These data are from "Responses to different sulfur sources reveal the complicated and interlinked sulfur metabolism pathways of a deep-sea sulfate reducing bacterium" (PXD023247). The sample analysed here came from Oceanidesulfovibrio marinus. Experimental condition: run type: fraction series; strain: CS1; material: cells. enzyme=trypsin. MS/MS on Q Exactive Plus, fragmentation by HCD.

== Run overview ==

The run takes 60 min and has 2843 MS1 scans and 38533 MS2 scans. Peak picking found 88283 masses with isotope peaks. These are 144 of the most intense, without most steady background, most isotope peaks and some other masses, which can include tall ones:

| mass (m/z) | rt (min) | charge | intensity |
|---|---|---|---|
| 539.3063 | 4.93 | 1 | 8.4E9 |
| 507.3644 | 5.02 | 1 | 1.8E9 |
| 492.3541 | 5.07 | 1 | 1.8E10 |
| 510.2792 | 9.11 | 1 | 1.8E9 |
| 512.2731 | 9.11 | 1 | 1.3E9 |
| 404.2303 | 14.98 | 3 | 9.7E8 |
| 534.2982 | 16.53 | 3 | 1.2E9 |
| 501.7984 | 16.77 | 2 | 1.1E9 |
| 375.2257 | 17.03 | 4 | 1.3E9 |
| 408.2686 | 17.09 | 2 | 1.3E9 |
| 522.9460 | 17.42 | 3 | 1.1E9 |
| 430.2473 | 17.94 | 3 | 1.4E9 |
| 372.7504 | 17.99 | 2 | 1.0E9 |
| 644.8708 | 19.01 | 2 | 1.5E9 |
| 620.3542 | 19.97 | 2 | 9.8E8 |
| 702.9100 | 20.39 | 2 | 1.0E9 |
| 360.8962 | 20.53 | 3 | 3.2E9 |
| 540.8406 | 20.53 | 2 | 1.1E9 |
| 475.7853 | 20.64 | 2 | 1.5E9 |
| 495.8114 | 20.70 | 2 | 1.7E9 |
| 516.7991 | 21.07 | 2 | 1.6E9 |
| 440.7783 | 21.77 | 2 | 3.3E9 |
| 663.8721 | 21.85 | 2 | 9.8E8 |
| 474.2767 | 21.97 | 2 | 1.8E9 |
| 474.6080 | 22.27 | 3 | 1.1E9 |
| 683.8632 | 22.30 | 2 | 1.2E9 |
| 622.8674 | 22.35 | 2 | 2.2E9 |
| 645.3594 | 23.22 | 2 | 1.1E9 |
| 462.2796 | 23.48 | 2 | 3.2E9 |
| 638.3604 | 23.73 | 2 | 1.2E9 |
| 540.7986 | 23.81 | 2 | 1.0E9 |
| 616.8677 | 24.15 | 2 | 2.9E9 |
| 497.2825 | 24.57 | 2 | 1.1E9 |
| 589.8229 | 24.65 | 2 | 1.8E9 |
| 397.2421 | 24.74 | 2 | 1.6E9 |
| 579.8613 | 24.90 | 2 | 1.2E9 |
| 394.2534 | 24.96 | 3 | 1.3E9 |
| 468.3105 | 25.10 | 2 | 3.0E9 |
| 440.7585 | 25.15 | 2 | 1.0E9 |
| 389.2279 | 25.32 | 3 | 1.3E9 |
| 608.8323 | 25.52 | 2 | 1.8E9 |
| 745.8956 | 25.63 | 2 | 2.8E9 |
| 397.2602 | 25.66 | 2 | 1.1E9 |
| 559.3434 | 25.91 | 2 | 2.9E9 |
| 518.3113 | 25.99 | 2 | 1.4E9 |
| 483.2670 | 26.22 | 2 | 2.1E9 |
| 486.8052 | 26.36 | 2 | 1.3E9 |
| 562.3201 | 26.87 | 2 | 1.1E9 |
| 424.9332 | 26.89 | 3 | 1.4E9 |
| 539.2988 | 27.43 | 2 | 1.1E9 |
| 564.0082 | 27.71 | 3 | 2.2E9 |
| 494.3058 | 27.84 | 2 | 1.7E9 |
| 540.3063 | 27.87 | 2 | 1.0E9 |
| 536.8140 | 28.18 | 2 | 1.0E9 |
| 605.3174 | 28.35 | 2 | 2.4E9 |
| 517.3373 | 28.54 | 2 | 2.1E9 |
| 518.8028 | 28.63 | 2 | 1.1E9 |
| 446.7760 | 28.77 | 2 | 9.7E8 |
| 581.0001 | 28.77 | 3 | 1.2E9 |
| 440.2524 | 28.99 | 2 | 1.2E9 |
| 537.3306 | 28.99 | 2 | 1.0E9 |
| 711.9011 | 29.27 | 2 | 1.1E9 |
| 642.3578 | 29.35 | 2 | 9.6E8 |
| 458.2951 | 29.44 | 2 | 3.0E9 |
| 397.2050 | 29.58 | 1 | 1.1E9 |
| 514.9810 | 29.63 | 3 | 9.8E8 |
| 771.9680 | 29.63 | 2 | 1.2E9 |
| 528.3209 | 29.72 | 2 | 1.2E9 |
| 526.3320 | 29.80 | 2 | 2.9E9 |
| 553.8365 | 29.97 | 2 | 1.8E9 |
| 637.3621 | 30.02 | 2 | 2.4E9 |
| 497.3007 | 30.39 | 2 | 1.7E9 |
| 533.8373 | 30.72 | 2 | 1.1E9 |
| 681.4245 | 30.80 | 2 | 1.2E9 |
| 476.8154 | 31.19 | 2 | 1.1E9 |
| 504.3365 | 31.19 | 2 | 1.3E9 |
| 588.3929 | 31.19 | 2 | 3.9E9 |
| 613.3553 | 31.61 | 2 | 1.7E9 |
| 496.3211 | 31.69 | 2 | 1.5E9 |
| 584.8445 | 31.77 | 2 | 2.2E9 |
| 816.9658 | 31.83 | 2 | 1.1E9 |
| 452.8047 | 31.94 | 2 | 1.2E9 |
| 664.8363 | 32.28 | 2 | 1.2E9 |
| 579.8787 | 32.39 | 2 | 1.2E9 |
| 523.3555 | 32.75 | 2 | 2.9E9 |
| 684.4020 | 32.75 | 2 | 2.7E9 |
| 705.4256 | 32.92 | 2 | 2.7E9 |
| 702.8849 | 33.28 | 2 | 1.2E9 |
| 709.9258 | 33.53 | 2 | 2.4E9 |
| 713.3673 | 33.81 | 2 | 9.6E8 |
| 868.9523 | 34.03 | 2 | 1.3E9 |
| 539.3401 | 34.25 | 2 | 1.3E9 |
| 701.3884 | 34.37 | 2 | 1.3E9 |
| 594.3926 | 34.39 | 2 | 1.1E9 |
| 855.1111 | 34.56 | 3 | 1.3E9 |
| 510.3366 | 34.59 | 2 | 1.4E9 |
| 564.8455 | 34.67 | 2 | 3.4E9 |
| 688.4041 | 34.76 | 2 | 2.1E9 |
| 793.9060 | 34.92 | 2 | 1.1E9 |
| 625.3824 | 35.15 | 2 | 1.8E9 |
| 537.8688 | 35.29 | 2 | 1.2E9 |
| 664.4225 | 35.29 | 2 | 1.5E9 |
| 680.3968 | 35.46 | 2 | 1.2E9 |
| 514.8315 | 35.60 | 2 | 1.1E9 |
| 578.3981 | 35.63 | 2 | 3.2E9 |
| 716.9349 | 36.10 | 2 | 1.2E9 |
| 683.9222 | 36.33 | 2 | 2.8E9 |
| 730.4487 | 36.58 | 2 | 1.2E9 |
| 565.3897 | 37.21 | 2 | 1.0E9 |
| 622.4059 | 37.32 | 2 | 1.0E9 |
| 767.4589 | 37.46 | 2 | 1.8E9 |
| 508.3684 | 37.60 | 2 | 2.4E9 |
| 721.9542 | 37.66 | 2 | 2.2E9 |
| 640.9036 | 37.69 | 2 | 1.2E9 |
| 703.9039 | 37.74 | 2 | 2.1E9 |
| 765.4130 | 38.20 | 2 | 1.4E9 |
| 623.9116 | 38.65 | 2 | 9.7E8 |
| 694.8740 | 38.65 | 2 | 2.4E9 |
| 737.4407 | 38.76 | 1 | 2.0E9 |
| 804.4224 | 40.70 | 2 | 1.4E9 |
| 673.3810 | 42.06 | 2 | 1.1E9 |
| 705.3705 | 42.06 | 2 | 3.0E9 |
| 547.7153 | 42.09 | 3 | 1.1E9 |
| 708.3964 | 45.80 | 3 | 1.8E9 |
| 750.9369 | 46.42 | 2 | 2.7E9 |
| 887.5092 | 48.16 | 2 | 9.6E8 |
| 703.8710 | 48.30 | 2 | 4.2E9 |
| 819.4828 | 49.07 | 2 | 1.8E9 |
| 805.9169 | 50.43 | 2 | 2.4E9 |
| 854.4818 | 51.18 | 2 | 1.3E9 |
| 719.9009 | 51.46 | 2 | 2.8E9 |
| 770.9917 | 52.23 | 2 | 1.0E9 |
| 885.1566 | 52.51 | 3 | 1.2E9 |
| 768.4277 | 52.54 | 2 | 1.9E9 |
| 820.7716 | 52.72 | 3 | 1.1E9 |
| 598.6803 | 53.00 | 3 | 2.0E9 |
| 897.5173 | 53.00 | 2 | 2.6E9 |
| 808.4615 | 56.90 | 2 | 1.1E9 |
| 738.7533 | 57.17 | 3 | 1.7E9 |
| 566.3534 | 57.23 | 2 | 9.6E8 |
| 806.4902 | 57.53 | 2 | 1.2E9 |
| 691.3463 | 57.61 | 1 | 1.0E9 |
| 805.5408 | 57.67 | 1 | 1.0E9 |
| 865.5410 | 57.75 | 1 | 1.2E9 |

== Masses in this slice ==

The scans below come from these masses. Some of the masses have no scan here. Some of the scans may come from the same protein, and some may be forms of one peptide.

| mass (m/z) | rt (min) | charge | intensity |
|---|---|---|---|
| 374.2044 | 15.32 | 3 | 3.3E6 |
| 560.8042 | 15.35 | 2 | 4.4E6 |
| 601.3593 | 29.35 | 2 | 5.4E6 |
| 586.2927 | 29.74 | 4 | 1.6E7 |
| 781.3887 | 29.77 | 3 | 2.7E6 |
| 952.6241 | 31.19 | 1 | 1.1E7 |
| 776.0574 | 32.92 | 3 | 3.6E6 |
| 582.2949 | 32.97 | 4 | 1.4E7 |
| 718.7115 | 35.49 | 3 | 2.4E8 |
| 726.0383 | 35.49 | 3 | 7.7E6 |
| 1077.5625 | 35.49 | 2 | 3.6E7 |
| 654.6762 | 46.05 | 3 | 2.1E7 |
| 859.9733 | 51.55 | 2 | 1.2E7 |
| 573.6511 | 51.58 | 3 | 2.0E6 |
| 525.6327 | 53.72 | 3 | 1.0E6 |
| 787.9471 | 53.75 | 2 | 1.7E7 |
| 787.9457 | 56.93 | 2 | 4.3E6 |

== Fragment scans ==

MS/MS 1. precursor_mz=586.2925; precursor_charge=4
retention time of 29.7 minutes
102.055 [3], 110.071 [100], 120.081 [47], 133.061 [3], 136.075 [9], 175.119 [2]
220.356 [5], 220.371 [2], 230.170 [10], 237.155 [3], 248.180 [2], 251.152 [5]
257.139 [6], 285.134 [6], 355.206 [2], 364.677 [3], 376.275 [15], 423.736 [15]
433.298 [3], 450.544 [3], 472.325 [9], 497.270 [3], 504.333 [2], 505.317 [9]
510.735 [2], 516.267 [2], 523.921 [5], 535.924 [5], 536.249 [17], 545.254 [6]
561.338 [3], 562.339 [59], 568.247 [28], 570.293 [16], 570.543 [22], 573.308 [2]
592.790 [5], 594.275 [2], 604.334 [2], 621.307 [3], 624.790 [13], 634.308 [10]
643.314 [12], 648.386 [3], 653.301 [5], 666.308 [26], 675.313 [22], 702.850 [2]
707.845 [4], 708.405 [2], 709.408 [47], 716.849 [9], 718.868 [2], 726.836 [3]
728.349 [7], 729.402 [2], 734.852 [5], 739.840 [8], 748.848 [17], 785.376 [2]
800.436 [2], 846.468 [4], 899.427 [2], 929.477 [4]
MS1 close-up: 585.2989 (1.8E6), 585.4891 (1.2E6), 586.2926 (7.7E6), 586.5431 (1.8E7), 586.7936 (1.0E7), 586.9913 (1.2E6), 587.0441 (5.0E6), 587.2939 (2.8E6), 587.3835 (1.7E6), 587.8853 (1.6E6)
Peptide call: (tmt)-RDM(ox)EENDITFHFGEK(tmt)
ID confidence: high
Ion assignments: 376.275 is y1; 505.317 is y2; 562.339 is y3; 709.408 is y4; 355.206 is y4^2; 846.468 is y5; 423.736 is y5^2; 497.270 is y6^2; 604.334 is y8^2; 718.868 is y10^2; 251.152 is b2^2; 510.735 is b6^2; 568.247 is b7^2; 624.790 is b8^2; 675.313 is b9^2; 748.848 is b10^2; 545.254 is b11^3; 594.275 is b12^3; 666.308 is b9-H2O^2; 739.840 is b10-H2O^2; 570.293 is precursor-CH4SO^4; 257.139 is int FH-CO; 285.134 is int FH; 102.055 is imm(E); 110.071 is imm(H); 120.081 is imm(F); 230.170 is tag ion; 570.543 is precursor-CH4SO^4+i

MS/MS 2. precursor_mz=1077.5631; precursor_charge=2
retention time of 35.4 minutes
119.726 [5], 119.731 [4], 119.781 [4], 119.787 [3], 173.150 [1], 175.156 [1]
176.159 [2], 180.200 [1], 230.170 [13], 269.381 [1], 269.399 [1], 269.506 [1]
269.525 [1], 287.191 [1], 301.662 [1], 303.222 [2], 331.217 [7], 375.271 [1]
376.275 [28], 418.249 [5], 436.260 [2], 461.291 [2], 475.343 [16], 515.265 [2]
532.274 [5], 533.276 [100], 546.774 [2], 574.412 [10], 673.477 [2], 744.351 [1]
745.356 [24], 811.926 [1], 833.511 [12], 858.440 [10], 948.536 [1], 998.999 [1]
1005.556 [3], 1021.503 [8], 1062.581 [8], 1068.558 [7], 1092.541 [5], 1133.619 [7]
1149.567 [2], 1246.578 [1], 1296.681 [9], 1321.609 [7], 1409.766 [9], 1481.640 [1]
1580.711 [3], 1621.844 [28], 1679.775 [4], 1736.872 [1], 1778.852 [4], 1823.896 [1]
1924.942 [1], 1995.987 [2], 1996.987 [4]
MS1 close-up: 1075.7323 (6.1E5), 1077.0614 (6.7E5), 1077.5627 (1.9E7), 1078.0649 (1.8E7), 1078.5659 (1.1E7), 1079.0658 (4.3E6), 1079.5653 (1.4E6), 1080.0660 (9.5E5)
Peptide call: (tmt)-TSDPDIYAGGDC(cam)VVVK(tmt)
ID confidence: high
Ion assignments: 376.275 is y1; 475.343 is y2; 574.412 is y3; 673.477 is y4; 833.511 is y5; 948.536 is y6; 1005.556 is y7; 1062.581 is y8; 1133.619 is y9; 1296.681 is y10; 1409.766 is y11; 1621.844 is y13; 1736.872 is y14; 1823.896 is y15; 331.217 is b1; 418.249 is b2; 533.276 is b3; 745.356 is b5; 858.440 is b6; 1021.503 is b7; 1092.541 is b8; 1149.567 is b9; 1321.609 is b11; 1481.640 is b12; 1580.711 is b13; 1679.775 is b14; 1778.852 is b15; 515.265 is b3-H2O; 303.222 is a1; 1068.558 is precursor-H2O^2; 230.170 is tag ion

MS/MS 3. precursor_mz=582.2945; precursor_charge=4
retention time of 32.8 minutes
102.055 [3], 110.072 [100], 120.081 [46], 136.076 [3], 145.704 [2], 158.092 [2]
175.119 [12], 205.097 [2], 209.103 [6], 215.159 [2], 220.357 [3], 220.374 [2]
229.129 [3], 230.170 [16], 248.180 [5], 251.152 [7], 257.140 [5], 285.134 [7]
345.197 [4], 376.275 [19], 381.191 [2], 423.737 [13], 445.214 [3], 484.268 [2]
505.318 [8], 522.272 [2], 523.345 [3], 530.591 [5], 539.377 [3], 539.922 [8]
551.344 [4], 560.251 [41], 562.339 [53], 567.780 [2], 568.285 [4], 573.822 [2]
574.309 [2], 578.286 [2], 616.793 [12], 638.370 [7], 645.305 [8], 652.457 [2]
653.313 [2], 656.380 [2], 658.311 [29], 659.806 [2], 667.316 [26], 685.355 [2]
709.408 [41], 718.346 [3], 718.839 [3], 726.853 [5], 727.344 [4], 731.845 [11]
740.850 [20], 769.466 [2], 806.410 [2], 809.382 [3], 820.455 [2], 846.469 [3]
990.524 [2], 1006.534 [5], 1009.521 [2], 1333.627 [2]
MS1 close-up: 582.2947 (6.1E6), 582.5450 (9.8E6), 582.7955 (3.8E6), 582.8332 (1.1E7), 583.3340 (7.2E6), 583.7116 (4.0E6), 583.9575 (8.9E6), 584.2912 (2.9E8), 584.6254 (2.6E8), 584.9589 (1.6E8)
Compared with scan 1, this peptide measures about 15.99 Da lighter. Shared peaks include scan 1's b2^2, y1, y2, y3, y4, y5 and y5^2. Shifted by that mass, divided by the ion's charge: that scan's b7^2 to 560.251, b8^2 to 616.793, b9^2 to 667.316, b10^2 to 740.850, b11^3 to 539.922.
Peptide call: (tmt)-RDMEENDITFHFGEK(tmt)
ID confidence: high
Ion assignments: 376.275 is y1; 505.318 is y2; 562.339 is y3; 709.408 is y4; 846.469 is y5; 423.737 is y5^2; 251.152 is b2^2; 381.191 is b4^2; 560.251 is b7^2; 616.793 is b8^2; 1333.627 is b9; 667.316 is b9^2; 740.850 is b10^2; 809.382 is b11^2; 539.922 is b11^3; 484.268 is b2-NH3; 658.311 is b9-H2O^2; 731.845 is b10-H2O^2; 205.097 is int FG; 257.140 is int FH-CO; 285.134 is int FH; 102.055 is imm(E); 110.072 is imm(H); 120.081 is imm(F); 230.170 is tag ion

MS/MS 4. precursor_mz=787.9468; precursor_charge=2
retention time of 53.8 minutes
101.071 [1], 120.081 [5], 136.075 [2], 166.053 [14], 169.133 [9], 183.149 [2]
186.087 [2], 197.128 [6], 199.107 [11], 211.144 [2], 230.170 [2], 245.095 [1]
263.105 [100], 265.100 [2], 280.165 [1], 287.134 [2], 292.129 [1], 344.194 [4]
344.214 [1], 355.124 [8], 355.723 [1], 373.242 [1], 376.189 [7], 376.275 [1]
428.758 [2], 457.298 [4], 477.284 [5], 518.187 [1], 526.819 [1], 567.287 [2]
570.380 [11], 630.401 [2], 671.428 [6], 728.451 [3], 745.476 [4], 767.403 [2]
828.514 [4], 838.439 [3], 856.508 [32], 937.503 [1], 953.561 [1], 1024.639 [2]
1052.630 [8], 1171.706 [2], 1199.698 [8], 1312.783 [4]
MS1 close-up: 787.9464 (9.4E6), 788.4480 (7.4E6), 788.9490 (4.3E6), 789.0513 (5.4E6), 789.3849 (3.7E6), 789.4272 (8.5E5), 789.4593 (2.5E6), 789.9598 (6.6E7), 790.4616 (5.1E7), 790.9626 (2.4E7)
Peptide call: (tmt)-NLITGQPVFLPM(ox)
ID confidence: high
Ion assignments: 166.053 is y1; 263.105 is y2; 376.189 is y3; 344.214 is b1; 457.298 is b2; 570.380 is b3; 671.428 is b4; 728.451 is b5; 856.508 is b6; 953.561 is b7; 1052.630 is b8; 1199.698 is b9; 1312.783 is b10; 199.107 is y2-CH4SO; 245.095 is y2-H2O; 828.514 is a6; 1024.639 is a8; 1171.706 is a9; 169.133 is int PV-CO; 183.149 is int LP-CO; 186.087 is int GQ; 197.128 is int PV; 211.144 is int LP; 287.134 is int TGQ; 344.194 is int PVF; 101.071 is imm(Q); 120.081 is imm(F); 230.170 is tag ion

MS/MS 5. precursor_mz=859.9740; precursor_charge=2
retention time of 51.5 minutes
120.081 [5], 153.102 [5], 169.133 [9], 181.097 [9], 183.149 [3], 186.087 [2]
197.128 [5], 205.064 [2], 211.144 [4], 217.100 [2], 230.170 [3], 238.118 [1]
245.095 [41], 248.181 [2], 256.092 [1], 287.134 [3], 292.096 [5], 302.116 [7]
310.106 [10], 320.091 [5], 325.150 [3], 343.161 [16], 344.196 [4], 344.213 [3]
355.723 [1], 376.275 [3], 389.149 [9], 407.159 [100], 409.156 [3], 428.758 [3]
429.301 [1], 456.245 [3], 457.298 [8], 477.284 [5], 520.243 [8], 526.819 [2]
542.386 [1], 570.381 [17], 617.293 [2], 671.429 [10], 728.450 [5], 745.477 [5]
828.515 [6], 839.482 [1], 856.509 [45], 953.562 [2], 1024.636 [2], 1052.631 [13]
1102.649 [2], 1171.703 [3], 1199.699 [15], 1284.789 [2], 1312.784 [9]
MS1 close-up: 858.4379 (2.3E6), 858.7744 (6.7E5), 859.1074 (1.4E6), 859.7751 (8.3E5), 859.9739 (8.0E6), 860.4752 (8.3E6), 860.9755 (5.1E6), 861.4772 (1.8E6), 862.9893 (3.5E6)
Against scan 4, this peptide measures about 144.05 Da heavier. Recurring here: scan 4's b3, b4, b5, b6, b7, b8, b9 and b10. Moved by the same mass: scan 4's y1 to 310.106 (y3 here), y2 to 407.159 (y4 here), y3 to 520.243 (y5 here).
Peptide call: (tmt)-NLITGQPVFLPM(ox)GS
ID confidence: high
Ion assignments: 310.106 is y3; 407.159 is y4; 520.243 is y5; 344.213 is b1; 457.298 is b2; 570.381 is b3; 671.429 is b4; 728.450 is b5; 856.509 is b6; 953.562 is b7; 1052.631 is b8; 1199.699 is b9; 1312.784 is b10; 292.096 is y3-H2O; 343.161 is y4-CH4SO; 389.149 is y4-H2O; 456.245 is y5-CH4SO; 839.482 is b6-NH3; 429.301 is a2; 542.386 is a3; 828.515 is a6; 1024.636 is a8; 1171.703 is a9; 1284.789 is a10; 169.133 is int PV-CO; 183.149 is int LP-CO; 186.087 is int GQ; 197.128 is int PV; 205.064 is int M(ox)G; 211.144 is int LP; 217.100 is int PM(ox)-CO; 245.095 is int PM(ox); 287.134 is int TGQ; 302.116 is int PM(ox)G; 344.196 is int PVF; 120.081 is imm(F); 230.170 is tag ion

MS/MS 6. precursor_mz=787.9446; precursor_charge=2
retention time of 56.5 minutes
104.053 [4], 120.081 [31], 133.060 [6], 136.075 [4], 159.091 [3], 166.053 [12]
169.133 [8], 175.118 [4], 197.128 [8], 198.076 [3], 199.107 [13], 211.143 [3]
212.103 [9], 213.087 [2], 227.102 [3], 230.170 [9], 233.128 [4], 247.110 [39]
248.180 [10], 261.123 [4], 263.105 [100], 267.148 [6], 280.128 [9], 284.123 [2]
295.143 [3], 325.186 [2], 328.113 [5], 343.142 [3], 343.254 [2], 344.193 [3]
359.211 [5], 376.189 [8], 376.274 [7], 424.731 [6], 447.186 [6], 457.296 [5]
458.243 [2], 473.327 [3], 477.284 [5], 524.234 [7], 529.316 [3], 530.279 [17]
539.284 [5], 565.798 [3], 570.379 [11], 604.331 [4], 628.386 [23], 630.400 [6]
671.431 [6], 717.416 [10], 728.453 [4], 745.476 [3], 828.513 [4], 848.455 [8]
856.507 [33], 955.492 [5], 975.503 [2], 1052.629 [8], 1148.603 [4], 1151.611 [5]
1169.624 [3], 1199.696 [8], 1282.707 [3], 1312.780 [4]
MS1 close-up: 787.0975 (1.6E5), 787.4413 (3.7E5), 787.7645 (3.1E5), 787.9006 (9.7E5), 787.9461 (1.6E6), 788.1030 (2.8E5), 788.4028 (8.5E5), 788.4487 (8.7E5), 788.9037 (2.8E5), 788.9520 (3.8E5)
Same precursor as scan 4, but 3 min later. Shared peaks include that scan's b5, b6, b8, b9, b10, y1, y2 and y3.
Peptide call: (tmt)-NLITGQPVFLPM(ox)
ID confidence: high
Ion assignments: 166.053 is y1; 263.105 is y2; 376.189 is y3; 457.296 is b2; 570.379 is b3; 671.431 is b4; 728.453 is b5; 856.507 is b6; 1052.629 is b8; 1199.696 is b9; 1312.780 is b10; 199.107 is y2-CH4SO; 828.513 is a6; 169.133 is int PV-CO; 197.128 is int PV; 211.143 is int LP; 325.186 is int QPV; 104.053 is imm(M); 120.081 is imm(F); 230.170 is tag ion

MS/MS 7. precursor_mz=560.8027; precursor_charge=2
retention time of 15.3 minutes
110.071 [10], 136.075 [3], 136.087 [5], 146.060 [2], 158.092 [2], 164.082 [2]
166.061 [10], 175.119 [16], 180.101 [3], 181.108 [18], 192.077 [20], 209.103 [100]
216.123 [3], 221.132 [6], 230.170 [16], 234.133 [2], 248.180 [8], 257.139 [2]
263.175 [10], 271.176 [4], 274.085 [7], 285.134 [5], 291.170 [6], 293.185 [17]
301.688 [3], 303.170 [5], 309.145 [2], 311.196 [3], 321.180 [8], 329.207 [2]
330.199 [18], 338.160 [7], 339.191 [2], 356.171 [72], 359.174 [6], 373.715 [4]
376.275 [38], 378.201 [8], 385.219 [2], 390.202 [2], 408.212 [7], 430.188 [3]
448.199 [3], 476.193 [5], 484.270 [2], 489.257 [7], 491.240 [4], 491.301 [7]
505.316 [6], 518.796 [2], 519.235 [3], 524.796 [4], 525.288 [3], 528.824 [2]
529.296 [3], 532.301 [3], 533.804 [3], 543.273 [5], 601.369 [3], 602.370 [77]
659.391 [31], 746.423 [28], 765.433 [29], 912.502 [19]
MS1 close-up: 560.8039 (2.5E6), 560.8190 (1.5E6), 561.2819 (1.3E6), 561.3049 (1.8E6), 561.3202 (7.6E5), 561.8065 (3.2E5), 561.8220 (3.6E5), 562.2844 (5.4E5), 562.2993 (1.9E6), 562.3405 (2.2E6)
Peptide call: AHFYPEK(tmt)
ID confidence: high
Ion assignments: 376.275 is y1; 505.316 is y2; 602.370 is y3; 765.433 is y4; 912.502 is y5; 525.288 is y6^2; 209.103 is b2; 356.171 is b3; 519.235 is b4; 338.160 is b3-H2O; 181.108 is a2; 491.240 is a4; 257.139 is int HF-CO; 285.134 is int HF; 448.199 is int HFY; 110.071 is imm(H); 136.075 is imm(Y); 230.170 is tag ion

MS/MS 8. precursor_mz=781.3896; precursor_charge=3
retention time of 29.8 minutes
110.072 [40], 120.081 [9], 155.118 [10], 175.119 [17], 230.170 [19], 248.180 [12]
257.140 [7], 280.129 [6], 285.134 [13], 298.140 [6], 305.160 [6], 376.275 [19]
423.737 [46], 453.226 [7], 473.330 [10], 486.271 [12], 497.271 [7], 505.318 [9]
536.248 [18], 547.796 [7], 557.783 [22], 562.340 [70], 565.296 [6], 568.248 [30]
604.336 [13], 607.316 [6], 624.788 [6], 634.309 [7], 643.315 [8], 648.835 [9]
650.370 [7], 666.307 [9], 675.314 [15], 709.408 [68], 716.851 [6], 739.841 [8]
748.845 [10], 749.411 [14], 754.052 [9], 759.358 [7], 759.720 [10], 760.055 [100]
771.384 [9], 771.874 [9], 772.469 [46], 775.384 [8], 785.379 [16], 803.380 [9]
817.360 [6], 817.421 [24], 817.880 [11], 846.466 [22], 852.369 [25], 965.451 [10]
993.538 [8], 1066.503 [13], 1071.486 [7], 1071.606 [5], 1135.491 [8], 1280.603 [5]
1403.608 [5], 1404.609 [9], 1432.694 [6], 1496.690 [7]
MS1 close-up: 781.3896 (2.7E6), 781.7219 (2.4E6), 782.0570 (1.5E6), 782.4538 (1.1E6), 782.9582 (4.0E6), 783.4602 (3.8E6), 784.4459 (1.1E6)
The same neutral mass as scan 1, at another charge and at about the same time. Shared peaks include scan 1's y1, y2, y3, y4, y5, y5^2, y6^2 and y8^2.
Peptide call: (tmt)-RDM(ox)EENDITFHFGEK(tmt)
ID confidence: high
Ion assignments: 376.275 is y1; 505.318 is y2; 562.340 is y3; 709.408 is y4; 846.466 is y5; 423.737 is y5^2; 993.538 is y6; 497.271 is y6^2; 547.796 is y7^2; 604.336 is y8^2; 1135.491 is b7; 568.248 is b7^2; 624.788 is b8^2; 675.314 is b9^2; 1496.690 is b10; 748.845 is b10^2; 759.358 is b4-H2O; 1071.486 is b7-CH4SO; 666.307 is b9-H2O^2; 1432.694 is b10-CH4SO; 739.841 is b10-H2O^2; 760.055 is precursor-CH4SO^3; 775.384 is precursor-H2O^3; 257.140 is int FH-CO; 285.134 is int FH; 110.072 is imm(H); 120.081 is imm(F); 230.170 is tag ion

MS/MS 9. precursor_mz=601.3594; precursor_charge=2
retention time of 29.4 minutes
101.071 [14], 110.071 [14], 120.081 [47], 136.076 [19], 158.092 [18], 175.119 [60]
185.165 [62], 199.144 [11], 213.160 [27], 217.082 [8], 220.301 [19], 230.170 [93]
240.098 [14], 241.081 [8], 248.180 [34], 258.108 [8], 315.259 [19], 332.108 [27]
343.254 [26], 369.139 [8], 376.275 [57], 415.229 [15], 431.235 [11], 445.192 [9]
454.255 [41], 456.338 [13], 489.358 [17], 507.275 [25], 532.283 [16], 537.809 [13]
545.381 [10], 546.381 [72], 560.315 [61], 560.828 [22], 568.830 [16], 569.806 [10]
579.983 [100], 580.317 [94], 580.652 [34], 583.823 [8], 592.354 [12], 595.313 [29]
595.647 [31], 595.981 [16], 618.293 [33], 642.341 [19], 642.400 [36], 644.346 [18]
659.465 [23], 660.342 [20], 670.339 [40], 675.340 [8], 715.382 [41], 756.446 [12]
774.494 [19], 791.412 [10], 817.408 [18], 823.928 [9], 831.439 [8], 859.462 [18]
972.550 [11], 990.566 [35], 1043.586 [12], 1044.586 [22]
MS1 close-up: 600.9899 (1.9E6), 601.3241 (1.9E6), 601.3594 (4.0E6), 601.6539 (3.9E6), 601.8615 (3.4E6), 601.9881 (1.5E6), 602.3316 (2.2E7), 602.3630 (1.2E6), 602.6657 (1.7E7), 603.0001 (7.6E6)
Peptide call: (tmt)-IIADNLTGR
ID confidence: high
Ion assignments: 175.119 is y1; 560.315 is y5; 675.340 is y6; 859.462 is y8; 343.254 is b1; 456.338 is b2; 642.400 is b4; 756.446 is b5; 158.092 is y1-NH3; 315.259 is a1; 592.354 is precursor-H2O^2; 230.170 is tag ion

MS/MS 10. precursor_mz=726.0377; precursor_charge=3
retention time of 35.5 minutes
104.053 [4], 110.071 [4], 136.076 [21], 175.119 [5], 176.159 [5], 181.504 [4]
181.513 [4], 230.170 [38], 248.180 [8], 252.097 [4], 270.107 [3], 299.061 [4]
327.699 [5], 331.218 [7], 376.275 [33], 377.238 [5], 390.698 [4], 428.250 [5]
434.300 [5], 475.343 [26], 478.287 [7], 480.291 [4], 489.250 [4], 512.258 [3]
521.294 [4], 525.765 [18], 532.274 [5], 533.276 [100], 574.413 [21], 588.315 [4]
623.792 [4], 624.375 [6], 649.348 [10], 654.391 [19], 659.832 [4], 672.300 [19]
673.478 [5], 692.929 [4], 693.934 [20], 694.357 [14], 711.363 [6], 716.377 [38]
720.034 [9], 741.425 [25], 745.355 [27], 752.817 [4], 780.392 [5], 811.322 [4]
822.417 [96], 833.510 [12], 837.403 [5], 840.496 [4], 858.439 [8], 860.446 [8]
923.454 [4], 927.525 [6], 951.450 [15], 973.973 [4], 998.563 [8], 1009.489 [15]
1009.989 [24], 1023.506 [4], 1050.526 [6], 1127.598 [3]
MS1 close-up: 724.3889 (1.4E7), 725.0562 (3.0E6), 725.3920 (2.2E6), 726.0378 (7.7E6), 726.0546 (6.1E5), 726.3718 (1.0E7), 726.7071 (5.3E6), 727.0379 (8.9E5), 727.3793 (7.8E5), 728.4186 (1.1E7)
Against scan 2, the neutral mass is about 21.98 Da heavier. Recurring here: scan 2's b3, b5, b6, y1, y2, y3, y4 and y5.
Peptide call: (tmt)-TSDPDIYAGGDC(cam)VVVK(tmt) and a sodium ion in place of a proton (+21.982 Da), position not fixed by the fragments
ID confidence: fairly high
Ion assignments: 376.275 is y1; 475.343 is y2; 574.413 is y3; 673.478 is y4; 833.510 is y5; 659.832 is y10^2; 716.377 is y11^2; 822.417 is y13^2; 331.218 is b1; 533.276 is b3; 745.355 is b5; 858.439 is b6; 720.034 is precursor-H2O^3; 136.076 is imm(Y); 230.170 is tag ion

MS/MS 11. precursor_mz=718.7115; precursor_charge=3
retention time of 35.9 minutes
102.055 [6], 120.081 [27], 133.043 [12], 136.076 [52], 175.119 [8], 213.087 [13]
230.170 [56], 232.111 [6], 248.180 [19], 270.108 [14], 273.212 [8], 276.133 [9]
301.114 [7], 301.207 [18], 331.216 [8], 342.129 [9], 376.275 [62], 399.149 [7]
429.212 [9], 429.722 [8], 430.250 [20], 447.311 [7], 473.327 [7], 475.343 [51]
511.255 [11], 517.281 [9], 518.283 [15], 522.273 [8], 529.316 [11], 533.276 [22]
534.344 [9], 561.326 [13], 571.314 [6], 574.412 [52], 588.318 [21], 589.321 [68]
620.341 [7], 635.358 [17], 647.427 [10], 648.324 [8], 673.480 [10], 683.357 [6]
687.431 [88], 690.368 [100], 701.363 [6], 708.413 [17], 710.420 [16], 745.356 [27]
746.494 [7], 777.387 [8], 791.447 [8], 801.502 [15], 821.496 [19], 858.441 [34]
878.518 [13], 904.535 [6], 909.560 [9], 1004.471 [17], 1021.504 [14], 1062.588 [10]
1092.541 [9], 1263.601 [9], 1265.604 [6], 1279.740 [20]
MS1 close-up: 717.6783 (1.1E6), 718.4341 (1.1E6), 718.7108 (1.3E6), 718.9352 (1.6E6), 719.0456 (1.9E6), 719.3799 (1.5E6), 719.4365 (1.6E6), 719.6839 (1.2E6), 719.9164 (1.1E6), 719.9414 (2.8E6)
Same neutral mass as scan 2, in a different charge state and at about the same time. The peaks in common include that scan's b6, b7, b8, y1, y2, y3, y4 and y8.
Peptide call: (tmt)-TSDPDIYAGGDC(cam)VVVK(tmt)
ID confidence: high
Ion assignments: 376.275 is y1; 475.343 is y2; 574.412 is y3; 673.480 is y4; 1062.588 is y8; 331.216 is b1; 533.276 is b3; 745.356 is b5; 858.441 is b6; 1021.504 is b7; 1092.541 is b8; 301.114 is int AGGD; 133.043 is imm(C(cam)); 136.076 is imm(Y); 230.170 is tag ion

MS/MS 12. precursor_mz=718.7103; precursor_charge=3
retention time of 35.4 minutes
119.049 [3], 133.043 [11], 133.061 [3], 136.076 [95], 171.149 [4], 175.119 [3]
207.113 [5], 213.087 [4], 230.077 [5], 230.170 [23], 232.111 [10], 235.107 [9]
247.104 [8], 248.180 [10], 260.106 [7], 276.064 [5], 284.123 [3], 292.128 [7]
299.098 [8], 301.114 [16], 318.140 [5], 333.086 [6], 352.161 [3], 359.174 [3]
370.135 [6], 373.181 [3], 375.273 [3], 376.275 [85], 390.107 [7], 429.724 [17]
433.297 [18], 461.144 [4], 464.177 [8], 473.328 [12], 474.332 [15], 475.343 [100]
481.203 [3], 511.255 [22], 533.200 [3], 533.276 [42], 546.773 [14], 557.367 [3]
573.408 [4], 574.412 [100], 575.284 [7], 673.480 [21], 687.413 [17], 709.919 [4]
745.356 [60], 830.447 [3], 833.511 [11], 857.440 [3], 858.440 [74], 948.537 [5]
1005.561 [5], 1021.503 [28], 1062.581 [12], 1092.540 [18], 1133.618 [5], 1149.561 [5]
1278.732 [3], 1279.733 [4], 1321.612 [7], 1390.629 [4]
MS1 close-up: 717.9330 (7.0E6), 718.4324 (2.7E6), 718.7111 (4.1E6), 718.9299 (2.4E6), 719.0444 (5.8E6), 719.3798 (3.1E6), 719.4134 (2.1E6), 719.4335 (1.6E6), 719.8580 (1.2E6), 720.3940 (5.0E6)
The same neutral mass as scan 2, in a different charge state and at about the same time. Shared peaks include that scan's y2, y3, y4, y5, y6, y7, y8 and y9.
Peptide call: (tmt)-TSDPDIYAGGDC(cam)VVVK(tmt)
ID confidence: high
Ion assignments: 376.275 is y1; 475.343 is y2; 574.412 is y3; 673.480 is y4; 833.511 is y5; 948.537 is y6; 1005.561 is y7; 1062.581 is y8; 1133.618 is y9; 533.276 is b3; 745.356 is b5; 858.440 is b6; 1021.503 is b7; 1092.540 is b8; 1149.561 is b9; 1321.612 is b11; 830.447 is a6; 207.113 is int YA-CO; 213.087 is int DP; 230.077 is int GGD; 232.111 is int C(cam)V-CO; 235.107 is int YA; 260.106 is int C(cam)V; 276.064 is int DC(cam); 292.128 is int YAG; 301.114 is int AGGD; 333.086 is int GDC(cam); 359.174 is int C(cam)VV; 390.107 is int GGDC(cam); 133.043 is imm(C(cam)); 136.076 is imm(Y); 230.170 is tag ion

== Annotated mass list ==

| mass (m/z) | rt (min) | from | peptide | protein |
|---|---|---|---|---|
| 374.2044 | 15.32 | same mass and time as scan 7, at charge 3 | AHFYPEK(tmt) | Pyridine nucleotide-disulfide oxidoreductase (A0ABX6NGD9) |
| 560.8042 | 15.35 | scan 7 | AHFYPEK(tmt) | Pyridine nucleotide-disulfide oxidoreductase (A0ABX6NGD9) |
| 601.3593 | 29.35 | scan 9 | (tmt)-IIADNLTGR | Pyridine nucleotide-disulfide oxidoreductase (A0ABX6NGD9) |
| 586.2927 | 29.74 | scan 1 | (tmt)-RDM(ox)EENDITFHFGEK(tmt) | Pyridine nucleotide-disulfide oxidoreductase (A0ABX6NGD9) |
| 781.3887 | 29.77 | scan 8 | (tmt)-RDM(ox)EENDITFHFGEK(tmt) | Pyridine nucleotide-disulfide oxidoreductase (A0ABX6NGD9) |
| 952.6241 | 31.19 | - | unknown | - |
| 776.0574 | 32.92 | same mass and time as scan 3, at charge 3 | (tmt)-RDMEENDITFHFGEK(tmt) | Pyridine nucleotide-disulfide oxidoreductase (A0ABX6NGD9) |
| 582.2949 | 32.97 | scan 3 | (tmt)-RDMEENDITFHFGEK(tmt) | Pyridine nucleotide-disulfide oxidoreductase (A0ABX6NGD9) |
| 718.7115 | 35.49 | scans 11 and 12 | (tmt)-TSDPDIYAGGDC(cam)VVVK(tmt) | Pyridine nucleotide-disulfide oxidoreductase (A0ABX6NGD9) |
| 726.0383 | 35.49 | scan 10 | (tmt)-TSDPDIYAGGDC(cam)VVVK(tmt) and a sodium ion in place of a proton (+21.982 Da), position not fixed by the fragments | Pyridine nucleotide-disulfide oxidoreductase (A0ABX6NGD9) |
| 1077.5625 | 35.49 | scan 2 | (tmt)-TSDPDIYAGGDC(cam)VVVK(tmt) | Pyridine nucleotide-disulfide oxidoreductase (A0ABX6NGD9) |
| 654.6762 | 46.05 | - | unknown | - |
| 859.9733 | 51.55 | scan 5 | (tmt)-NLITGQPVFLPM(ox)GS | Pyridine nucleotide-disulfide oxidoreductase (A0ABX6NGD9) |
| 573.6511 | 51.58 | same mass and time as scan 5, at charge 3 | (tmt)-NLITGQPVFLPM(ox)GS | Pyridine nucleotide-disulfide oxidoreductase (A0ABX6NGD9) |
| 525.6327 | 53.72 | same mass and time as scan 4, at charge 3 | (tmt)-NLITGQPVFLPM(ox) | Pyridine nucleotide-disulfide oxidoreductase (A0ABX6NGD9) |
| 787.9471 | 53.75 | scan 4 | (tmt)-NLITGQPVFLPM(ox) | Pyridine nucleotide-disulfide oxidoreductase (A0ABX6NGD9) |
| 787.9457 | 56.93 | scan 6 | (tmt)-NLITGQPVFLPM(ox) | Pyridine nucleotide-disulfide oxidoreductase (A0ABX6NGD9) |

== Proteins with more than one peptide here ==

- Scans 1, 2, 3, 4, 5, 6, 7, 8, 9, 10, 11 and 12: 6 peptides of Pyridine nucleotide-disulfide oxidoreductase (E8L03_12370, A0ABX6NGD9). These scans cover residues 209-223, 283-312, 320-328 and 376-382 of its 570 residues.